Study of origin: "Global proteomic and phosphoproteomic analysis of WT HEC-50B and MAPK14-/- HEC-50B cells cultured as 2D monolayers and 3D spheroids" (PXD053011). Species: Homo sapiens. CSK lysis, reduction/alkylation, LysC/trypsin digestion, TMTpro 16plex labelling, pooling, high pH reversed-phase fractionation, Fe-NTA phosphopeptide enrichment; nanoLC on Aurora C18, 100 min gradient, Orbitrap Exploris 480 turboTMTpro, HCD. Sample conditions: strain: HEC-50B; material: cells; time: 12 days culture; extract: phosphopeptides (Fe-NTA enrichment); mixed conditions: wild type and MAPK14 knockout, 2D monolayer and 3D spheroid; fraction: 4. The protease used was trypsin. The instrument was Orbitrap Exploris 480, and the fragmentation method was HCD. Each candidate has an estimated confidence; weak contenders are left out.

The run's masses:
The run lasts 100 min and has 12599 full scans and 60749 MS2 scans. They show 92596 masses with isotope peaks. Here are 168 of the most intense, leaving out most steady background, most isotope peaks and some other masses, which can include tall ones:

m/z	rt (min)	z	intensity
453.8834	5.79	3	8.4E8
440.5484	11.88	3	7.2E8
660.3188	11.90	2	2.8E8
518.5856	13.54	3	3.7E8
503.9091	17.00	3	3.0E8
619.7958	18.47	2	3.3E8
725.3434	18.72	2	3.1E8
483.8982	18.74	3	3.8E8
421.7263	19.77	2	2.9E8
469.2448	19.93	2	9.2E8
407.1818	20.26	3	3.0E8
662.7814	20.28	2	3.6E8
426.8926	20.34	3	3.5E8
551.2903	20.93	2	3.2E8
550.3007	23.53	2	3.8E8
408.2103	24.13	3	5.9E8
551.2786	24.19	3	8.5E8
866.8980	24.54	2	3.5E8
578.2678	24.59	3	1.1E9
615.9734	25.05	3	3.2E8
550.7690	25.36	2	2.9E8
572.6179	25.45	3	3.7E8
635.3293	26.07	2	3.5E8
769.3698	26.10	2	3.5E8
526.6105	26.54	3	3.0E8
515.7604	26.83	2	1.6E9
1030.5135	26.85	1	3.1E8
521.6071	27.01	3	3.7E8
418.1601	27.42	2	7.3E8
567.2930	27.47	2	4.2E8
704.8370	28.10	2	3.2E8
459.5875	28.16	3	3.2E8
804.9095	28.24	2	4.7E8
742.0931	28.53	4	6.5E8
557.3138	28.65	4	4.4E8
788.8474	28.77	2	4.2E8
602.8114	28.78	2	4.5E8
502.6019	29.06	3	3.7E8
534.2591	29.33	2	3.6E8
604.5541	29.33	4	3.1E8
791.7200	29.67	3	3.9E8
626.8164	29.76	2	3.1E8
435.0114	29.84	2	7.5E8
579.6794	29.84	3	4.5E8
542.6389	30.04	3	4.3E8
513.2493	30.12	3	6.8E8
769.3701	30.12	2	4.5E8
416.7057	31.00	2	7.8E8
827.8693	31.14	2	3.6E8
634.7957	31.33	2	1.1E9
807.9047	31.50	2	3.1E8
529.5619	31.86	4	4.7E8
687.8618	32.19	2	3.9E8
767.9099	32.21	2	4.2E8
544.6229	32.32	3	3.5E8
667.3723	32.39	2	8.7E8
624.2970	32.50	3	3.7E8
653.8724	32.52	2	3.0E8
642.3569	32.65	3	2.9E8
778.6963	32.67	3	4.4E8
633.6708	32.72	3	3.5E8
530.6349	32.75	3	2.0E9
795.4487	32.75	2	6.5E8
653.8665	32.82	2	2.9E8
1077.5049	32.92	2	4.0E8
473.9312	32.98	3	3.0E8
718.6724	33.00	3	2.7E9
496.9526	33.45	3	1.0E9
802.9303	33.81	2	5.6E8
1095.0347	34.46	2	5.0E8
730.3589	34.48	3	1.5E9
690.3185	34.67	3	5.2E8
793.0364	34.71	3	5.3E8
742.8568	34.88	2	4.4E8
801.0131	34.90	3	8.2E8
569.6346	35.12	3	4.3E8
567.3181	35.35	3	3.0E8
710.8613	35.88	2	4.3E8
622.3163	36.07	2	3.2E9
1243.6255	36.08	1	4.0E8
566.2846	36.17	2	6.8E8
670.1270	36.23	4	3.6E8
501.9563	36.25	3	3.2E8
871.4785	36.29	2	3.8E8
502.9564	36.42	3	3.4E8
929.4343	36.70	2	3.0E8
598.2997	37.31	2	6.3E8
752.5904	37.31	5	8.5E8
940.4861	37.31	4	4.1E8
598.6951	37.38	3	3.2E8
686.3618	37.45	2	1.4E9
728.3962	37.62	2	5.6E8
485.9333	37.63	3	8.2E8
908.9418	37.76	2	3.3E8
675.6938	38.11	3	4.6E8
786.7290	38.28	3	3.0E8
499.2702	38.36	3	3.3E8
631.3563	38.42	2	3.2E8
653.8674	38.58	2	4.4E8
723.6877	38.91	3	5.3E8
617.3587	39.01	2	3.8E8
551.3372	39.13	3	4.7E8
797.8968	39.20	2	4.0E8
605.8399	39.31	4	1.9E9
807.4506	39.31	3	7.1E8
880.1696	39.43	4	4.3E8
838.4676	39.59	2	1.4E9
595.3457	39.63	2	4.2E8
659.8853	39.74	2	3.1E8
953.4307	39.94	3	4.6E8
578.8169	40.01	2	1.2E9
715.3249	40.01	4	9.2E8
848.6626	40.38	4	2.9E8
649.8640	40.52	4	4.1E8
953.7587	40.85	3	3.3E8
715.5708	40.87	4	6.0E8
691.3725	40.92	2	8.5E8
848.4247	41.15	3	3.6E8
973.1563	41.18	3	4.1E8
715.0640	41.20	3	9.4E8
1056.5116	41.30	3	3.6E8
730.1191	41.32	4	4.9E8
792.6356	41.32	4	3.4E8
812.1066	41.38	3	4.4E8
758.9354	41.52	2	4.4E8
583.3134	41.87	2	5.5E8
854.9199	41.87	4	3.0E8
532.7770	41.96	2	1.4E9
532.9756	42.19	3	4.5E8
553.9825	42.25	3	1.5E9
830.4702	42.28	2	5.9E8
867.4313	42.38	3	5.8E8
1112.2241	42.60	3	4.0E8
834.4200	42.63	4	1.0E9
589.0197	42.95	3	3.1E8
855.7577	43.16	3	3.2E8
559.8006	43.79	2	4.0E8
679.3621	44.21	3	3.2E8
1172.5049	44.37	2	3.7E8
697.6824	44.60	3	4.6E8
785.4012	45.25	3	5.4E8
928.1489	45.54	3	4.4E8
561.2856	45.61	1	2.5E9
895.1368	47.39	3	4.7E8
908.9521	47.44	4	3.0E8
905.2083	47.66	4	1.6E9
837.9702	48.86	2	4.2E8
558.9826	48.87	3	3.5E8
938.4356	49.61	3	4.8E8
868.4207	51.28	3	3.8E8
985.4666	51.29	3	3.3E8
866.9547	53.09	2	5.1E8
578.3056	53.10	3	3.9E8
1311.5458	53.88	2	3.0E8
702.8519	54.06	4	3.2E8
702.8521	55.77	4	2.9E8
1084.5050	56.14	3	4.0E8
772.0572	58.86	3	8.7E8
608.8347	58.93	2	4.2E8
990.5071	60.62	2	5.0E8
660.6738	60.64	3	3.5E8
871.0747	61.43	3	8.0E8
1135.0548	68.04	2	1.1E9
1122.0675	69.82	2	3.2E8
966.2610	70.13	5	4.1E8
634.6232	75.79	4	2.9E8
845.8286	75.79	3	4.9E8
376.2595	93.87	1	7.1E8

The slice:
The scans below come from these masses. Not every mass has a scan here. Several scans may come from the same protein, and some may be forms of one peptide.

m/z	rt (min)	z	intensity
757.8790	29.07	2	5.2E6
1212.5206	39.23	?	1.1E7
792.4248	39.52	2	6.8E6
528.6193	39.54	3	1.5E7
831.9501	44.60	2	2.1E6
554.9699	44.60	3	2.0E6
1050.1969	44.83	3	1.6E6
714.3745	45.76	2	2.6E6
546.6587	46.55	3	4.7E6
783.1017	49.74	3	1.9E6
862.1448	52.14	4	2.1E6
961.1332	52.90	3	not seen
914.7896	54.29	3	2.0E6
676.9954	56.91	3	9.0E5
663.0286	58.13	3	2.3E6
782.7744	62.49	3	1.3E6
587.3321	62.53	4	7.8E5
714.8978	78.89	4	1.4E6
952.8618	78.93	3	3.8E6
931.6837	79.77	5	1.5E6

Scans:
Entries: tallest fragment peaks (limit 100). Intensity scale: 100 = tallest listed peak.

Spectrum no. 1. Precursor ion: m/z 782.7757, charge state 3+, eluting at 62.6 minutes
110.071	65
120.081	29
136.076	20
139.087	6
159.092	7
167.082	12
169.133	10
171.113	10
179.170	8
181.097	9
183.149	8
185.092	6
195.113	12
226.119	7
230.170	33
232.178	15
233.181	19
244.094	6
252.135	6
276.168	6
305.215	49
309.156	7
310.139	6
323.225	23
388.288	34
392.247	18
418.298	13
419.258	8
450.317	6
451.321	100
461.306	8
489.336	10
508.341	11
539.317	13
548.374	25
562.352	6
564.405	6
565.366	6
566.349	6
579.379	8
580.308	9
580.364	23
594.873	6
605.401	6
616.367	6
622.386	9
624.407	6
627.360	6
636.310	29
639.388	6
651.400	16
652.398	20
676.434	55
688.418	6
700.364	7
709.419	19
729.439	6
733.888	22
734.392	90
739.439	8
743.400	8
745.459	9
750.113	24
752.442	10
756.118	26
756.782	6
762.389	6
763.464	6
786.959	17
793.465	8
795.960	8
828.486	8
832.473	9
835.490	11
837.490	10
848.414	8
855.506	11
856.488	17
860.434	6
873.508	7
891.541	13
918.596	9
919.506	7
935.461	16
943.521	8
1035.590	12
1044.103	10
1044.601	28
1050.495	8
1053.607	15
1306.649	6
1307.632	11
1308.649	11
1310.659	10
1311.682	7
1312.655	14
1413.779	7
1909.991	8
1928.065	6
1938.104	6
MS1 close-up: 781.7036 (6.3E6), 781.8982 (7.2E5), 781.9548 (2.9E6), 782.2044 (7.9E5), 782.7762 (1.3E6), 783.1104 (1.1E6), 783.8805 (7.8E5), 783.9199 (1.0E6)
Identified fragments: {"y1": 451.321, "y3": 676.434, "intact tag": 305.215, "Imm-F": 120.081, "parent-H3PO4 3+": 750.113, "b3": 652.398, "b4": 709.419, "b1": 392.247, "b9-H3PO4 2+": 786.959, "b5": 856.488, "b2": 539.317, "b10-H3PO4 2+": 835.490, "y10-H3PO4 2+": 855.506, "b8 2+": 752.442, "y4-H3PO4": 745.459, "y2": 579.379, "b6": 943.521, "y5-H3PO4": 873.508, "a3": 624.407, "y2-NH3": 562.352, "b7 2+": 688.418}
Candidate: (tmtpro)-SFLGFSK(tmtpro)QS(ph)PQK(tmtpro)
Confidence: 99%
Protein: Protein mono-ADP-ribosyltransferase PARP14 (PARP14, Q460N5)

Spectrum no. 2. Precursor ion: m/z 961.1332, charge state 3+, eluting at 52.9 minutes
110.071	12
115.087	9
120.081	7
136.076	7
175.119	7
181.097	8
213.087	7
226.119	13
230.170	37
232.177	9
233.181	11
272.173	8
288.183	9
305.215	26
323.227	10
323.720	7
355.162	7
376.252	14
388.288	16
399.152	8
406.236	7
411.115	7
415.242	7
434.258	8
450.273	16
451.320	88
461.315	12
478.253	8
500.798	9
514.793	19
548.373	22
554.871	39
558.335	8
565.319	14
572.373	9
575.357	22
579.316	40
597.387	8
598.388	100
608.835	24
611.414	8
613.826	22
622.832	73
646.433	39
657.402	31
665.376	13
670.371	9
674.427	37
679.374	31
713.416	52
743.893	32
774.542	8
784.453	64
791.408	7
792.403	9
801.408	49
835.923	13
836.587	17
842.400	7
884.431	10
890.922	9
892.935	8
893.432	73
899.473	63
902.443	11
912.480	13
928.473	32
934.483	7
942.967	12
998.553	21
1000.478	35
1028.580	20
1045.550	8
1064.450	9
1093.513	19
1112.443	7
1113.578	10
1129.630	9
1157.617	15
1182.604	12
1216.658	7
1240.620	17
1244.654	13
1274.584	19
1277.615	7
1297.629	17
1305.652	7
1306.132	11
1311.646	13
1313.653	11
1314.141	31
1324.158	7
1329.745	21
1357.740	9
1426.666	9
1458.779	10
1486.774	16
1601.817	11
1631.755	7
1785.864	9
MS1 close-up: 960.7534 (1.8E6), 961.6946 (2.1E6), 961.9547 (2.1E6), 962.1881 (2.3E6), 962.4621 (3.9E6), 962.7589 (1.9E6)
Identified fragments: {"y2": 598.388, "y1": 451.320, "b13-H3PO4 2+": 893.432, "b8 2+": 622.832, "y4": 784.453, "y5": 899.473, "y3": 713.416, "b11 2+": 801.408, "b7 2+": 579.316, "a3": 646.433, "b3": 674.427, "b15-H3PO4 2+": 1000.478, "b10 2+": 743.893, "parent-H3PO4 3+": 928.473, "b9 2+": 679.374, "b3-NH3": 657.402, "intact tag": 305.215, "b2": 575.357, "b8-H2O 2+": 613.826, "a9": 1329.745, "y6": 998.553, "b6": 1028.580, "b17-H3PO4 2+": 1093.513, "b6 2+": 514.793, "y9-H3PO4": 1297.629, "b10": 1486.774, "b5 2+": 450.273, "b7": 1157.617, "b8": 1244.654, "b12-H3PO4 2+": 835.923, "int(PQ)": 226.119, "b14-H3PO4 2+": 942.967, "y8-H3PO4": 1182.604, "b1": 461.315, "b11": 1601.817, "a10": 1458.779, "y7": 1113.578, "b9": 1357.740, "b11-H2O 2+": 792.403, "y10-H3PO4": 1426.666, "b13-H3PO4": 1785.864, "b9-H2O 2+": 670.371, "a7": 1129.630, "b2 2+": 288.183, "b2-NH3": 558.335, "int(PQE)": 355.162, "Imm-F": 120.081, "a8": 1216.658}
Candidate: (tmtpro)-RNVPQEESLEDS(ph)DVDADFK(tmtpro)
Confidence: 99%
Protein: Importin subunit alpha-4 (KPNA3, O00505)

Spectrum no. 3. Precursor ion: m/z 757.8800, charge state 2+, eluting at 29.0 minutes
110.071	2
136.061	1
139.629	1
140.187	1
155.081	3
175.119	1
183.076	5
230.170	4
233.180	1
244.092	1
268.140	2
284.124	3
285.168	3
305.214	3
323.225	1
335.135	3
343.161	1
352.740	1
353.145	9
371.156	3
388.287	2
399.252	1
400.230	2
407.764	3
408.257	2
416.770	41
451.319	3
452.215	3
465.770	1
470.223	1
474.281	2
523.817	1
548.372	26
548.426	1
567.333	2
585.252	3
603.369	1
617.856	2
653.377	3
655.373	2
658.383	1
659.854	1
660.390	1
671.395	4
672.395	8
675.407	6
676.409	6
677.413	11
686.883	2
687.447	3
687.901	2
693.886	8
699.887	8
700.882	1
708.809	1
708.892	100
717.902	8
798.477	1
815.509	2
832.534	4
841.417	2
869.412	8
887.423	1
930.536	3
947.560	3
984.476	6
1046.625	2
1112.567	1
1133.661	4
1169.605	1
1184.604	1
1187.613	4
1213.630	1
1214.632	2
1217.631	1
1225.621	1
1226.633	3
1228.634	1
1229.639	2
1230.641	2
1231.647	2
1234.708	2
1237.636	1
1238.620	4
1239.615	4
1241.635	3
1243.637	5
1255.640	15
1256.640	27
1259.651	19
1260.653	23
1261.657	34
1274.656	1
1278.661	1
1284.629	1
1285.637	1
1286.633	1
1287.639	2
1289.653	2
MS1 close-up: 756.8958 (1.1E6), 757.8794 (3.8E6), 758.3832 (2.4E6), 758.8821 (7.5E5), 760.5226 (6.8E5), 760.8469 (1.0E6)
Identified fragments: {"parent-H3PO4 2+": 708.892, "y2": 548.372, "b8-H3PO4": 869.412, "b2-H3PO4": 183.076, "y4": 832.534, "y7": 1133.661, "y5": 947.560, "y1": 451.319, "intact tag": 305.214, "b3-H3PO4": 284.124, "y5-NH3": 930.536, "y9 2+": 653.377, "y3-NH3": 687.447, "b4-H3PO4": 371.156, "b6-H3PO4": 585.252, "y7 2+": 567.333, "y8": 1234.708, "y4-NH3": 815.509, "y5 2+": 474.281, "y8 2+": 617.856, "y6": 1046.625, "y6 2+": 523.817, "y5-NH3 2+": 465.770, "int(VDQ)": 343.161, "b5-H3PO4": 470.223}
Candidate: (ac)-S(ph)ATSVDQRPK(tmtpro)
Confidence: 99%
Protein: YTH domain-containing family protein 3 (YTHDF3, Q7Z739)

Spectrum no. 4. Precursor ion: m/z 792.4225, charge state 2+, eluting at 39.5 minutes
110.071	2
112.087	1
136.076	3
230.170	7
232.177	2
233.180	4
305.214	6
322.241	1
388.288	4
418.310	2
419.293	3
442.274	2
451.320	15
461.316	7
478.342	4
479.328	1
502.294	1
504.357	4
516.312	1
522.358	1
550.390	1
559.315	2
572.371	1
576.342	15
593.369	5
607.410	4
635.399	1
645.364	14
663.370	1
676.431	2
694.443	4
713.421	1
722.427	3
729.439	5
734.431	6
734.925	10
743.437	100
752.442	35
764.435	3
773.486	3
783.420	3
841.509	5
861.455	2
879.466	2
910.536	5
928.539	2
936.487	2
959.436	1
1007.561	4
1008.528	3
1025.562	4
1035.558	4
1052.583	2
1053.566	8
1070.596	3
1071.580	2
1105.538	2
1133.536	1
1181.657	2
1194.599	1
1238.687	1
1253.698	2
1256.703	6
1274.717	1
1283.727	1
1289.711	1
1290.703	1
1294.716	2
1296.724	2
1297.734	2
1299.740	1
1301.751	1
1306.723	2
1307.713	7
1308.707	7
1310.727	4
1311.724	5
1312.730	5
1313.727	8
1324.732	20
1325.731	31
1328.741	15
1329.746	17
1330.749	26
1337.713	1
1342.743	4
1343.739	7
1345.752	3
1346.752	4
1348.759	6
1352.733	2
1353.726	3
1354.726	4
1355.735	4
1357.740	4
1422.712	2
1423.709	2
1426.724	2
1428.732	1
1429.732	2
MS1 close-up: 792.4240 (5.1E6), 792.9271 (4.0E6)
Identified fragments: {"parent-H3PO4 2+": 743.437, "y1": 451.320, "b2": 576.342, "b3-H3PO4": 645.364, "b1": 461.316, "intact tag": 305.214, "y5": 841.509, "y6-H3PO4": 910.536, "y7-H3PO4": 1025.562, "y3": 607.410, "b7-H3PO4": 1035.558, "y4": 694.443, "parent-H2O 2+": 783.420, "b2-NH3": 559.315, "b6-H3PO4": 936.487, "b5-H3PO4": 879.466, "a7": 1105.538, "y4-H2O": 676.431, "b5-H2O": 959.436, "b7": 1133.536, "y2": 550.390, "Imm-R-NH3": 112.087}
Candidate: (tmtpro)-RDS(ph)FSGVK(tmtpro)
Confidence: 98%
Protein: AT-rich interactive domain-containing protein 5B (ARID5B, Q14865)

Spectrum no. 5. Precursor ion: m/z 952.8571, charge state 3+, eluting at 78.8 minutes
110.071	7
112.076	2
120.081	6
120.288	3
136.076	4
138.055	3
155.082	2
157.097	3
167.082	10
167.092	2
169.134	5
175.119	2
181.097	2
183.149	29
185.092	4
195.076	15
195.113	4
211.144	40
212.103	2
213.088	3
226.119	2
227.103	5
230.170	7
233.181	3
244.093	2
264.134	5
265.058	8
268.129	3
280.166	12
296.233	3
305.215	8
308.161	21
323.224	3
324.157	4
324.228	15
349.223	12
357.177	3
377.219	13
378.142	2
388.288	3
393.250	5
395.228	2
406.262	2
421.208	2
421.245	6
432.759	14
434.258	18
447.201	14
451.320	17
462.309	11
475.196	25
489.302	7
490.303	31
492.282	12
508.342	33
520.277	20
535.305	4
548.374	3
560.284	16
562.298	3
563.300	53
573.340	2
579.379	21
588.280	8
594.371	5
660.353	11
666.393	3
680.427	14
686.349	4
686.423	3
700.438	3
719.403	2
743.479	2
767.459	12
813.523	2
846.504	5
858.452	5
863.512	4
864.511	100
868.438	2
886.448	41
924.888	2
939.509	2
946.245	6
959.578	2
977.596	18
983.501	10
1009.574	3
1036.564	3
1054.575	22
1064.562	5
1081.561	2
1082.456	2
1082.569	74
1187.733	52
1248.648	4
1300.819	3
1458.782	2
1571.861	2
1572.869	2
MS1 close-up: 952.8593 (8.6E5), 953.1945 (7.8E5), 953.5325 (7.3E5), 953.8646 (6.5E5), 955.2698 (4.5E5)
Identified fragments: {"y6": 864.511, "b7": 1082.569, "b2": 563.300, "y9": 1187.733, "b5": 886.448, "int(PI)": 211.144, "y2": 508.342, "int(PI-CO)": 183.149, "int(PS(ph)PI)": 475.196, "a7": 1054.575, "y3": 579.379, "int(PPEPV)": 520.277, "b1": 434.258, "y7": 977.596, "y1": 451.320, "int(PII)": 324.228, "y4": 680.427, "y6 2+": 432.759, "y5": 767.459, "b3": 660.353, "b6": 983.501, "int(PS-H2O)": 167.082, "int(PS(ph)PII)": 588.280, "intact tag": 305.215, "int(PS(ph))": 265.058, "y7 2+": 489.302, "b7-H2O": 1064.562, "y6-H2O": 846.504, "a5": 858.452, "int(EP)": 227.103, "y9 2+": 594.371, "int(PS)": 185.092, "int(EPP)": 324.157, "a2": 535.305, "b9-H3PO4": 1248.648, "int(PP)": 195.113, "int(PSTA)": 357.177, "y10": 1300.819, "int(PS-CO)": 157.097, "b5-H2O": 868.438, "a1": 406.262, "y7-H2O": 959.578, "b11-H3PO4": 1458.782, "int(S(ph)PI)": 378.142, "b12-H3PO4 isotope": 1572.869, "int(PPEP)": 421.208, "b12-H3PO4": 1571.861}
Candidate: (tmtpro)-EEPPEPVPS(ph)PIIPILPSTAGK(tmtpro)
Confidence: 99%
Protein: Histone-lysine N-methyltransferase 2C (KMT2C, Q8NEZ4)

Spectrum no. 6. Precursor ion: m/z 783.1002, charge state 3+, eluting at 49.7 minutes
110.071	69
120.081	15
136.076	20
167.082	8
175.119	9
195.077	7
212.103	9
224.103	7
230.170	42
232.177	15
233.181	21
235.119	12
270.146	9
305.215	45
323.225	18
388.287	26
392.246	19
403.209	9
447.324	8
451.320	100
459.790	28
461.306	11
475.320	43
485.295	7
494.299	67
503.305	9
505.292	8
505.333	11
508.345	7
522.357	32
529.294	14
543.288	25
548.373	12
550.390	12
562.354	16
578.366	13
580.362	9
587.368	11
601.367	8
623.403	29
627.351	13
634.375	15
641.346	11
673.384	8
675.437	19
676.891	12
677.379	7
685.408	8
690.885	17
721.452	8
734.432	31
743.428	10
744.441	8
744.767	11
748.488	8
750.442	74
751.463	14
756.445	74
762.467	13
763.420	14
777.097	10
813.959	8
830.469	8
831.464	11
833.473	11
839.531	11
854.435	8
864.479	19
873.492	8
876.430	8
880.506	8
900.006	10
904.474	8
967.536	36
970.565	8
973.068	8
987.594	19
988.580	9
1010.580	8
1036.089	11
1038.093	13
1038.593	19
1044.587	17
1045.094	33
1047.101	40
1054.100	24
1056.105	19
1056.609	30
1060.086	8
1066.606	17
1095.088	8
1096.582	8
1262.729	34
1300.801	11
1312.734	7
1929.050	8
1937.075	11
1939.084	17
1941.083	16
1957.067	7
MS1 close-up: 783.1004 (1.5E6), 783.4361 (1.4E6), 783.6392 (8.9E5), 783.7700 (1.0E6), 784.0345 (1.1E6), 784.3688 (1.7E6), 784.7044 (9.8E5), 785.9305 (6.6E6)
Identified fragments: {"y1": 451.320, "parent-H3PO4 3+": 750.442, "b7-H3PO4 2+": 494.299, "intact tag": 305.215, "y6": 967.536, "y9": 1262.729, "y2": 522.357, "y4-NH3": 734.432, "y3": 623.403, "b6 2+": 459.790, "b7 2+": 543.288, "b14-H3PO4 2+": 864.479, "b7-H3PO4": 987.594, "b4": 675.437, "b1": 392.246, "b10 2+": 690.885, "y7": 1066.606, "b3": 562.354, "y4": 751.463, "b5": 762.467, "b2": 505.333, "b9 2+": 641.346, "b15-H3PO4 2+": 900.006, "parent-H2O 3+": 777.097, "b13-NH3 2+": 854.435, "y5": 880.506, "b11-H3PO4 2+": 685.408, "b13-H3PO4 2+": 813.959, "b14-H2O 2+": 904.474}
Candidate: (tmtpro)-SLGLSRS(ph)PVVSEQTAK(tmtpro)
Confidence: 99%
Protein: Histone-lysine N-methyltransferase 2C (KMT2C, Q8NEZ4)

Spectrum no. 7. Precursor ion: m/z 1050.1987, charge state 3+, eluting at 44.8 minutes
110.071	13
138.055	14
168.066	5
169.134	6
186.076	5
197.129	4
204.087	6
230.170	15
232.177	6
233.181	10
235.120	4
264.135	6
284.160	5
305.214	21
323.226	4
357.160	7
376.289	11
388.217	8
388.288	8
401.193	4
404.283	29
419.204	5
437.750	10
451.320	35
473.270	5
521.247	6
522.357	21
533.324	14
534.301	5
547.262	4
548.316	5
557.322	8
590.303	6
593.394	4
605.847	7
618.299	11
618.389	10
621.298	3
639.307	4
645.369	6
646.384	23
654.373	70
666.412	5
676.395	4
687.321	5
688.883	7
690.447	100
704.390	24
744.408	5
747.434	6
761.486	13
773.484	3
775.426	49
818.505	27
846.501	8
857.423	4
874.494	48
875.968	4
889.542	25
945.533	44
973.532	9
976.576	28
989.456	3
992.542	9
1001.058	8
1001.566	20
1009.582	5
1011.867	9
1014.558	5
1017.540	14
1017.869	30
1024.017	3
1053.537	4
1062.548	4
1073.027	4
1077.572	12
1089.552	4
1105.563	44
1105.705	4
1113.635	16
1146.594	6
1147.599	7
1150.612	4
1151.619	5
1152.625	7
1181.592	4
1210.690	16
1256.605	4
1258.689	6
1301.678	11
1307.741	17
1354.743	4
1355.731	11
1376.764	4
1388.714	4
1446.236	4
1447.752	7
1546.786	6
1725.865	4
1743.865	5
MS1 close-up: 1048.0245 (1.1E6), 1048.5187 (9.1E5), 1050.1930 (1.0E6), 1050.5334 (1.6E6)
Identified fragments: {"y4": 690.447, "y11 2+": 654.373, "b5": 775.426, "b6": 874.494, "b7": 945.533, "b8": 1105.563, "y1": 451.320, "parent-H3PO4 3+ isotope": 1017.869, "b1": 404.283, "y8": 976.576, "y6": 818.505, "y7": 889.542, "b4": 704.390, "y2": 522.357, "intact tag": 305.214, "y11": 1307.741, "y10": 1210.690, "y9": 1113.635, "b2": 533.324, "parent-H3PO4 3+": 1017.540, "y5": 761.486, "Imm-H": 110.071, "a8": 1077.572, "a1": 376.289, "b10": 1301.678, "y18-H3PO4 2+": 973.532, "y9 2+": 557.322, "a6": 846.501, "y10 2+": 605.847, "int(C(cam)PV)": 357.160, "y12-H3PO4 2+": 688.883, "y11-H2O 2+": 645.369, "b13": 1546.786, "int(PV-CO)": 169.134, "int(PHSAGA)": 521.247, "a5": 747.434, "b15-H3PO4": 1743.865, "int(PPHS)": 419.204, "y9-H2O 2+": 548.316, "int(PVS)": 284.160, "y3": 593.394, "int(PH)": 235.120, "b11": 1388.714, "y12-H3PO4": 1376.764, "a4": 676.395, "int(PPHSAG)": 547.262, "int(PV)": 197.129, "y19-H3PO4 2+": 1053.537}
Candidate: (tmtpro)-VEGNAVAC(cam)PVSSAQS(ph)PPHSAGAPAAK(tmtpro)
Confidence: 99%
Protein: Histone-lysine N-methyltransferase 2C (KMT2C, Q8NEZ4)

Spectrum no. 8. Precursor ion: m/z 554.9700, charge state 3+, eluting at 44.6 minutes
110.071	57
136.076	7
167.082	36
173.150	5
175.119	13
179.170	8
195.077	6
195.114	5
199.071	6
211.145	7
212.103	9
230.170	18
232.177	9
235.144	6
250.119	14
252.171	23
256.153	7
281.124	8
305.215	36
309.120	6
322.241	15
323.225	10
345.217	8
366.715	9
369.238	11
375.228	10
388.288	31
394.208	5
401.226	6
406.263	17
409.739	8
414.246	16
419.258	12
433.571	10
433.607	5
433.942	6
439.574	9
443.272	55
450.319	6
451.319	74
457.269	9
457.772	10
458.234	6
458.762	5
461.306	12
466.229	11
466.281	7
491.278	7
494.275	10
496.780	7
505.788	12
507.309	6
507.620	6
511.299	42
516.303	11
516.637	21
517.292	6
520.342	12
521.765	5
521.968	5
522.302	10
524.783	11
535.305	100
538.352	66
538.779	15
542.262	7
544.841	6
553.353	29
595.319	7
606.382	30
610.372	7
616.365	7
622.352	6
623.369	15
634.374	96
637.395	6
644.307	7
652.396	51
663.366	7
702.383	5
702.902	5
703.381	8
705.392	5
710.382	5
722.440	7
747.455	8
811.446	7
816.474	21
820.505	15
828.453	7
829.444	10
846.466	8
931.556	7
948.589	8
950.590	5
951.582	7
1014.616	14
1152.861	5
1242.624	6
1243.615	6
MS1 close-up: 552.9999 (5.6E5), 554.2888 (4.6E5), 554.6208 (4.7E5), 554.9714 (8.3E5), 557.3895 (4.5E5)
Identified fragments: {"b2": 535.305, "b3": 634.374, "y1": 451.319, "y2": 538.352, "y3": 652.396, "intact tag": 305.215, "a3": 606.382, "b5-H3PO4": 816.474, "b1": 406.263, "y2-H2O": 520.342, "y4 2+": 375.228, "y4-NH3 2+": 366.715, "y5-H3PO4 2+": 409.739, "b4": 747.455, "b3-H2O": 616.365, "y6-H3PO4 2+": 466.281, "y6-H3PO4": 931.556, "a2": 507.309, "b2-H2O": 517.292}
Candidate: (tmtpro)-TEVLS(ph)PNSK(tmtpro)
Confidence: 99%
Protein: Histone-lysine N-methyltransferase 2C (KMT2C, Q8NEZ4)

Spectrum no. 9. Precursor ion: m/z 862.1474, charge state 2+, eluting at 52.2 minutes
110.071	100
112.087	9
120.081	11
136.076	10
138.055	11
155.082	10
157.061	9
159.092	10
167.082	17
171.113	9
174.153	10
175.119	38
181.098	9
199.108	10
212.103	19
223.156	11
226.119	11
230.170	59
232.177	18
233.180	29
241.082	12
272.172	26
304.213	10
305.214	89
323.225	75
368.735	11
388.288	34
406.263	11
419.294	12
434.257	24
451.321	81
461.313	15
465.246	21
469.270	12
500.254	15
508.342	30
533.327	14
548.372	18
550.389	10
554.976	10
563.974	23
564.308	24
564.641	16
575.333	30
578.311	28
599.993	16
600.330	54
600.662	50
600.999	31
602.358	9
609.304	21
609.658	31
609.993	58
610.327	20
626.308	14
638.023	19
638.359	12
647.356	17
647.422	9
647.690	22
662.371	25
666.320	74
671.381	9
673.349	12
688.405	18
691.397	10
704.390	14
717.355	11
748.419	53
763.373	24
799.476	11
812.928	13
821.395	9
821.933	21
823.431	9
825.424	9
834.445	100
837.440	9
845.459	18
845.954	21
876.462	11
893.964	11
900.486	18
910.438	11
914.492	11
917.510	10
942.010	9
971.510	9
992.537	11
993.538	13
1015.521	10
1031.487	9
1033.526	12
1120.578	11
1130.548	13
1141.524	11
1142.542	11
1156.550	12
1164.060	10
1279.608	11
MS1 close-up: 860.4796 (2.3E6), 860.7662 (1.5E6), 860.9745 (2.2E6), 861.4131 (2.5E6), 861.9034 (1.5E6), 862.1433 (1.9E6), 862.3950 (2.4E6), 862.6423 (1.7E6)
Identified fragments: nothing assigned
Candidate: no reliable match

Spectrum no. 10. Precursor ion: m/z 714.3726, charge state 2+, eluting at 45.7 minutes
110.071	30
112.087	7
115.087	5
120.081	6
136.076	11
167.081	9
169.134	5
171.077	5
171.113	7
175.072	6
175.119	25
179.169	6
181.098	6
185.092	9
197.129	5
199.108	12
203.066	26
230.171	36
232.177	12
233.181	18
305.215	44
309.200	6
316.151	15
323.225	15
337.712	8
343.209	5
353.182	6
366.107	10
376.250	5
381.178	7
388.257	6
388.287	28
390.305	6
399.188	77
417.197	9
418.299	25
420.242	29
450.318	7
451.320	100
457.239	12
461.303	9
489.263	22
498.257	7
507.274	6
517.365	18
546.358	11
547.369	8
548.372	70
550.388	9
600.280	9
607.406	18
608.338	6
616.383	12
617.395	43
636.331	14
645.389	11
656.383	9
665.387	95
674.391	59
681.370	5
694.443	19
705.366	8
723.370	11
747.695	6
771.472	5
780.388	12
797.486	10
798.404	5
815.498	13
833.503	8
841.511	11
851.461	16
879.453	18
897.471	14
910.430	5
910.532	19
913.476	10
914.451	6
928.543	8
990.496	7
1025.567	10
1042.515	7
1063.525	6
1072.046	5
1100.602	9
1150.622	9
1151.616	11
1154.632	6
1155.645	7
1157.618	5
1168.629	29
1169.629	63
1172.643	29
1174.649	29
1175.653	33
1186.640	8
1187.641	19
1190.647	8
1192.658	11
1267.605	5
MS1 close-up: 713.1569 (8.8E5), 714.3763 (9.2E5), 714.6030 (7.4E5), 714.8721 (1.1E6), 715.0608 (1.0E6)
Relative to scan 4, the neutral mass is about 156.10 Da lighter. The peaks in common include scan 4's y1, y2, y3, y4 and y5. Moved by the same mass: that scan's b2 to 420.242 (b1 here).
Identified fragments: {"y1": 451.320, "parent-H3PO4 2+": 665.387, "intact tag": 305.215, "b1": 420.242, "b2-H3PO4": 489.263, "y6-H3PO4": 910.532, "y4": 694.443, "y3": 607.406, "b6-H3PO4": 879.453, "b3-H3PO4": 636.331, "b5-H3PO4": 780.388, "b4-H3PO4": 723.370, "y5": 841.511, "y2": 550.388, "parent-H2O 2+": 705.366, "y6-H2O": 990.496, "Imm-F": 120.081}
Candidate: (tmtpro)-DS(ph)FSGVK(tmtpro)
Confidence: 95%
Protein: AT-rich interactive domain-containing protein 5B (ARID5B, Q14865)

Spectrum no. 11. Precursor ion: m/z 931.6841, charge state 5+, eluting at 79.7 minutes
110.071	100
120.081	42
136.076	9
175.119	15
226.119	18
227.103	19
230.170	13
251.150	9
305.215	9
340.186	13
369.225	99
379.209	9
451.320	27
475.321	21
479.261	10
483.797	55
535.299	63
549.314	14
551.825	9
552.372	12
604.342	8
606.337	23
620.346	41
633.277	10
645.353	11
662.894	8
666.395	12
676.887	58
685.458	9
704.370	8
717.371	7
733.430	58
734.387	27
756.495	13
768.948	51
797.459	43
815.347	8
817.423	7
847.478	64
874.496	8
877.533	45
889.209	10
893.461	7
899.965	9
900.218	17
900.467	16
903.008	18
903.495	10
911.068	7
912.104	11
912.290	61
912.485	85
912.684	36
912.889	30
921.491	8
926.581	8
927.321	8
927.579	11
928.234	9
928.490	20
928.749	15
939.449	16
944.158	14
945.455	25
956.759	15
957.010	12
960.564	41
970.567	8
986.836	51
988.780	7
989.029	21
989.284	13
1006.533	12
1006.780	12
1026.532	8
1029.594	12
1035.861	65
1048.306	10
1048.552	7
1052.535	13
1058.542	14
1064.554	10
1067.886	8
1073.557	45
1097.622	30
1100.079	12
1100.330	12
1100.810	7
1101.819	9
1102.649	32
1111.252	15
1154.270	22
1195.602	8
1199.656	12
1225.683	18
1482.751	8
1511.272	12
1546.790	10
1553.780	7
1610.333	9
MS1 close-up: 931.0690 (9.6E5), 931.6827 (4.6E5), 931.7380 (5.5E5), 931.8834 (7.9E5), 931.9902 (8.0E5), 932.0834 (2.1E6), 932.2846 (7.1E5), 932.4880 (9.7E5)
Identified fragments: {"Imm-H": 110.071, "y3": 369.225, "b25 3+": 1035.861, "y8-H3PO4": 847.478, "y5-H3PO4": 535.299, "b9 2+": 733.430, "b8 2+": 676.887, "b4 2+": 483.797, "b24 3+": 986.836, "b10 2+": 768.948, "b26 3+": 1073.557, "b11 2+": 797.459, "Imm-F": 120.081, "b7 2+": 620.346, "y9-H3PO4": 960.564, "y10-H3PO4": 1097.622, "y8": 945.455, "y6-H3PO4": 606.337, "int(AGP)": 226.119, "y11-H3PO4": 1225.683, "b14 2+": 903.008, "y1": 175.119, "b27 3+": 1111.252, "y9": 1058.542, "y10-H3PO4 2+": 549.314, "y5": 633.277, "int(IQH)": 379.209, "int(HL)": 251.150, "intact tag": 305.215, "b13 2+": 874.496, "y7-NH3": 815.347, "y10": 1195.602}
Candidate: (tmtpro)-GK(tmtpro)GDGSELLAGPGGPPAERTEDEEFLIQHLLQAPS(ph)PPR
Confidence: 99%
Protein: Proline-rich protein 12 (PRR12, Q9ULL5)

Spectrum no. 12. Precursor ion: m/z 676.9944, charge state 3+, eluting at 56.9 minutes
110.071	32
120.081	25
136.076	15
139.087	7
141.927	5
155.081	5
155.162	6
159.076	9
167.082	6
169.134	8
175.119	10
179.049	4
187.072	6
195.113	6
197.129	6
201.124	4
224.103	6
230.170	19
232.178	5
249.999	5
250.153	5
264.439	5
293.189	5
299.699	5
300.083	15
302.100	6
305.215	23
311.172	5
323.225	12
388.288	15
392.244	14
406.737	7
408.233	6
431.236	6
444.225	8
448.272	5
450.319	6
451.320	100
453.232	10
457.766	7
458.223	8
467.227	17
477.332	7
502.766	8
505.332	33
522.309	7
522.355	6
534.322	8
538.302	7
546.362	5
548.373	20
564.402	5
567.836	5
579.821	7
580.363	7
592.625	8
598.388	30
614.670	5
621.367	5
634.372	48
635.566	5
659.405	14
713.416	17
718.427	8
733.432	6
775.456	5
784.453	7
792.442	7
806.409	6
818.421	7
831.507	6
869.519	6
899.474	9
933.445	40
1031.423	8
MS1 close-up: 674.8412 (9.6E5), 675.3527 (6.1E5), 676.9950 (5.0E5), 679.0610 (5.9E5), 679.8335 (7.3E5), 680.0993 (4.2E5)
Compared with scan 2, this peptide measures about 852.42 Da lighter. The peaks in common include scan 2's y1, y2, y3, y4 and y5. Moved by the same mass: scan 2's b8 to 392.244 (b1 here), b9 to 505.332 (b2 here), b10 to 634.372 (b3 here).
Identified fragments: {"y1": 451.320, "b3": 634.372, "b6-H3PO4": 933.445, "b2": 505.332, "y2": 598.388, "Imm-F": 120.081, "intact tag": 305.215, "y3": 713.416, "b1": 392.244, "int(DA-CO)": 159.076, "y5": 899.474, "b6": 1031.423, "a2": 477.332, "y4": 784.453, "b5-H3PO4": 818.421, "int(DAD)": 302.100, "int(DA)": 187.072, "y2 2+": 299.699}
Candidate: (tmtpro)-SLEDS(ph)DVDADFK(tmtpro)
Confidence: 99%
Protein: Importin subunit alpha-4 (KPNA3, O00505)

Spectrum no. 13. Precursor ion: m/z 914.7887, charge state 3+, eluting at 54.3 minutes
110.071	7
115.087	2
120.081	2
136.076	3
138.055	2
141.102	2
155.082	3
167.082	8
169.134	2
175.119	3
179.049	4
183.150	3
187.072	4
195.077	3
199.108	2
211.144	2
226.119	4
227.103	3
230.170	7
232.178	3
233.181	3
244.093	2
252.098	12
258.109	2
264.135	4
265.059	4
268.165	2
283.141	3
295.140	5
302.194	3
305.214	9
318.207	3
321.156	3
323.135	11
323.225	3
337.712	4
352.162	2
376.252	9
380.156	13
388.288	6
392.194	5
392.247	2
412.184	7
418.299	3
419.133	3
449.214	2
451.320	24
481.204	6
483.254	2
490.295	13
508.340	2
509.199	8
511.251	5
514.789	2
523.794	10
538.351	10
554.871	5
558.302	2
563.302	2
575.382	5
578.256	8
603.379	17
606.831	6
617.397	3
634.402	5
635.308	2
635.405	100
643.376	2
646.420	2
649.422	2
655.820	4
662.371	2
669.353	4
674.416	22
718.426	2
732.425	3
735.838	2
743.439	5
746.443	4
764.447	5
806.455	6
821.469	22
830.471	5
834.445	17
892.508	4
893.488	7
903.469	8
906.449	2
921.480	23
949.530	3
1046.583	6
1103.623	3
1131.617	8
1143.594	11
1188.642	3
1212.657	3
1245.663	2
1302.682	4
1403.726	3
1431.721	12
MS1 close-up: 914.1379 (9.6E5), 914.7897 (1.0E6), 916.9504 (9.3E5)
Identified fragments: {"y3": 635.405, "y1": 451.320, "b6": 921.480, "b4": 674.416, "y5": 821.469, "b3": 603.379, "b5": 834.445, "b2": 490.295, "b12": 1431.721, "y8 2+": 523.794, "y2": 538.351, "intact tag": 305.214, "b1": 376.252, "b6-H2O": 903.469, "b8": 1131.617, "a6": 893.488, "int(PGAGE)": 412.184, "y8": 1046.583, "a5": 806.455, "y10-H3PO4 2+": 606.831, "a3": 575.382, "int(PLGGGE)": 511.251, "y4": 764.447, "b11": 1302.682, "y10 2+": 655.820, "int(PGA)": 226.119, "y6": 892.508, "int(GE)": 187.072, "y4-H2O": 746.443, "int(PS(ph))": 265.059, "y7": 949.530, "y10-H3PO4": 1212.657, "int(PL-CO)": 183.150, "y3 2+": 318.207, "int(PG)": 155.082, "int(PS(ph)PG)": 419.133, "a12": 1403.726, "y3-H2O": 617.397, "int(PGAG)": 283.141, "a8": 1103.623, "int(EP)": 227.103, "b9": 1188.642, "int(AGE)": 258.109, "a4": 646.420, "int(PL)": 211.144, "int(PLG)": 268.165, "b10": 1245.663, "y9-H3PO4 2+": 558.302, "int(EP-CO)": 199.108, "y8-H2O 2+": 514.789, "int(GGE)": 244.093}
Candidate: (tmtpro)-ANLAC(cam)SPLGGGEPS(ph)PGAGEPSK(tmtpro) isolated at M+1
Confidence: 99%
Protein: Proline-rich protein 12 (PRR12, Q9ULL5)

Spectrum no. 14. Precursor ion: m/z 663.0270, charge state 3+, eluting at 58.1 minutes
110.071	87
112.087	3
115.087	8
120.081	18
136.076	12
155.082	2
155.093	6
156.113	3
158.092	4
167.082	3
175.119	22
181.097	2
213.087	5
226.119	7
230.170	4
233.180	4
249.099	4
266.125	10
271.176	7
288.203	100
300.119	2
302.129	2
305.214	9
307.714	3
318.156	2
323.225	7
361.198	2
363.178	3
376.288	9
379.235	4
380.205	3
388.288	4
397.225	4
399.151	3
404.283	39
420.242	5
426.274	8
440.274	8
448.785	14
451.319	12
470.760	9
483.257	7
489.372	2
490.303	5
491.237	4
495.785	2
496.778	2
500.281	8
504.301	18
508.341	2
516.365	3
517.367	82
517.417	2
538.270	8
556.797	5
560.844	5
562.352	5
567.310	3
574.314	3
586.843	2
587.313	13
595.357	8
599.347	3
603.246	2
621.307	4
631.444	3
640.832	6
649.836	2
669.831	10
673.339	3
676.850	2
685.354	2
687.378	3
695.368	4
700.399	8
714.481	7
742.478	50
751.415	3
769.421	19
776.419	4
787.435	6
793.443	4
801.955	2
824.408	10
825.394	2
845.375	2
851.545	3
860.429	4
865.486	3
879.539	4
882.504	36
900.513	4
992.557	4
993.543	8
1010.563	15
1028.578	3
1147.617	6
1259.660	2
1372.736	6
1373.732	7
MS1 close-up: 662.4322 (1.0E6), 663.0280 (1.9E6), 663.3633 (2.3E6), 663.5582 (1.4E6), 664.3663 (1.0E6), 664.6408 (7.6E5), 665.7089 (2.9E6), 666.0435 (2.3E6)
Identified fragments: {"y2": 288.203, "Imm-H": 110.071, "b2": 517.367, "b4": 742.478, "b1": 404.283, "y8-H3PO4": 882.504, "y1": 175.119, "y7-H3PO4": 769.421, "b6 2+": 504.301, "y9-H3PO4": 1010.563, "y5": 587.313, "int(QH)": 266.125, "intact tag": 305.214, "a1": 376.288, "b5 2+": 440.274, "b8-H3PO4 2+": 595.357, "y4": 500.281, "y6": 700.399, "a4": 714.481, "y4-NH3": 483.257, "y2-NH3": 271.176, "int(PQ)": 226.119, "y12-H3PO4 isotope": 1373.732, "y12-H3PO4": 1372.736, "y10-H3PO4": 1147.617, "b7 2+": 560.844, "int(PD)": 213.087, "int(PQHQ)": 491.237, "b5": 879.539, "y1-NH3": 158.092, "y10-H3PO4 2+": 574.314, "Imm-R-NH3": 112.087, "a5": 851.545, "int(PQH)": 363.178, "a2": 489.372, "b6-NH3 2+": 495.785, "int(SPD)": 300.119}
Candidate: (tmtpro)-VIPQHQLS(ph)ISPDIR
Confidence: 99%
Protein: Adenylate cyclase type 9 (ADCY9, O60503)

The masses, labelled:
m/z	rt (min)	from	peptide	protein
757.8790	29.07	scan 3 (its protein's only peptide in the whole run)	(ac)-S(ph)ATSVDQRPK(tmtpro)	YTHDF3 (rests on one peptide)
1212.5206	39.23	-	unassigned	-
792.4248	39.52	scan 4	(tmtpro)-RDS(ph)FSGVK(tmtpro)	ARID5B
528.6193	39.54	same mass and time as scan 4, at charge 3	(tmtpro)-RDS(ph)FSGVK(tmtpro)	ARID5B
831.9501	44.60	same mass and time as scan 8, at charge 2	(tmtpro)-TEVLS(ph)PNSK(tmtpro)	KMT2C
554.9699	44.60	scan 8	(tmtpro)-TEVLS(ph)PNSK(tmtpro)	KMT2C
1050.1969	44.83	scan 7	(tmtpro)-VEGNAVAC(cam)PVSSAQS(ph)PPHSAGAPAAK(tmtpro)	KMT2C
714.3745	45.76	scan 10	(tmtpro)-DS(ph)FSGVK(tmtpro)	ARID5B
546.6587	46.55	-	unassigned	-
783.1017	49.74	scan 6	(tmtpro)-SLGLSRS(ph)PVVSEQTAK(tmtpro)	KMT2C
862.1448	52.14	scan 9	unassigned	-
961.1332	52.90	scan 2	(tmtpro)-RNVPQEESLEDS(ph)DVDADFK(tmtpro)	KPNA3
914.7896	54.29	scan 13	(tmtpro)-ANLAC(cam)SPLGGGEPS(ph)PGAGEPSK(tmtpro) isolated at M+1	PRR12
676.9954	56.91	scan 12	(tmtpro)-SLEDS(ph)DVDADFK(tmtpro)	KPNA3
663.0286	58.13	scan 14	(tmtpro)-VIPQHQLS(ph)ISPDIR	ADCY9
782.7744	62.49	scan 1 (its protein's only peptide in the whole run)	(tmtpro)-SFLGFSK(tmtpro)QS(ph)PQK(tmtpro)	PARP14 (rests on one peptide)
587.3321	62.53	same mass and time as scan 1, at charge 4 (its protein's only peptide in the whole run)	(tmtpro)-SFLGFSK(tmtpro)QS(ph)PQK(tmtpro)	PARP14 (rests on one peptide)
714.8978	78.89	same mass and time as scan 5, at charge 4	(tmtpro)-EEPPEPVPS(ph)PIIPILPSTAGK(tmtpro)	KMT2C
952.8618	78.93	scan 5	(tmtpro)-EEPPEPVPS(ph)PIIPILPSTAGK(tmtpro)	KMT2C
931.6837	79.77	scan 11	(tmtpro)-GK(tmtpro)GDGSELLAGPGGPPAERTEDEEFLIQHLLQAPS(ph)PPR	PRR12

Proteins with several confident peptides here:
- Scans 2 and 12: 2 peptides of Importin subunit alpha-4 (KPNA3, O00505). These scans cover residues 49-67 of its 521 residues.
- Scans 4 and 10: 2 peptides of AT-rich interactive domain-containing protein 5B (ARID5B, Q14865). These scans cover residues 262-269 of its 1188 residues.
- Scans 5, 6, 7 and 8: 4 peptides of Histone-lysine N-methyltransferase 2C (KMT2C, Q8NEZ4). These scans cover residues 1981-1996, 2824-2832, 3744-3769 and 4026-4046 of its 4911 residues.
- Scans 11 and 13: 2 peptides of Proline-rich protein 12 (PRR12, Q9ULL5). These scans cover residues 327-348 and 617-654 of its 2036 residues.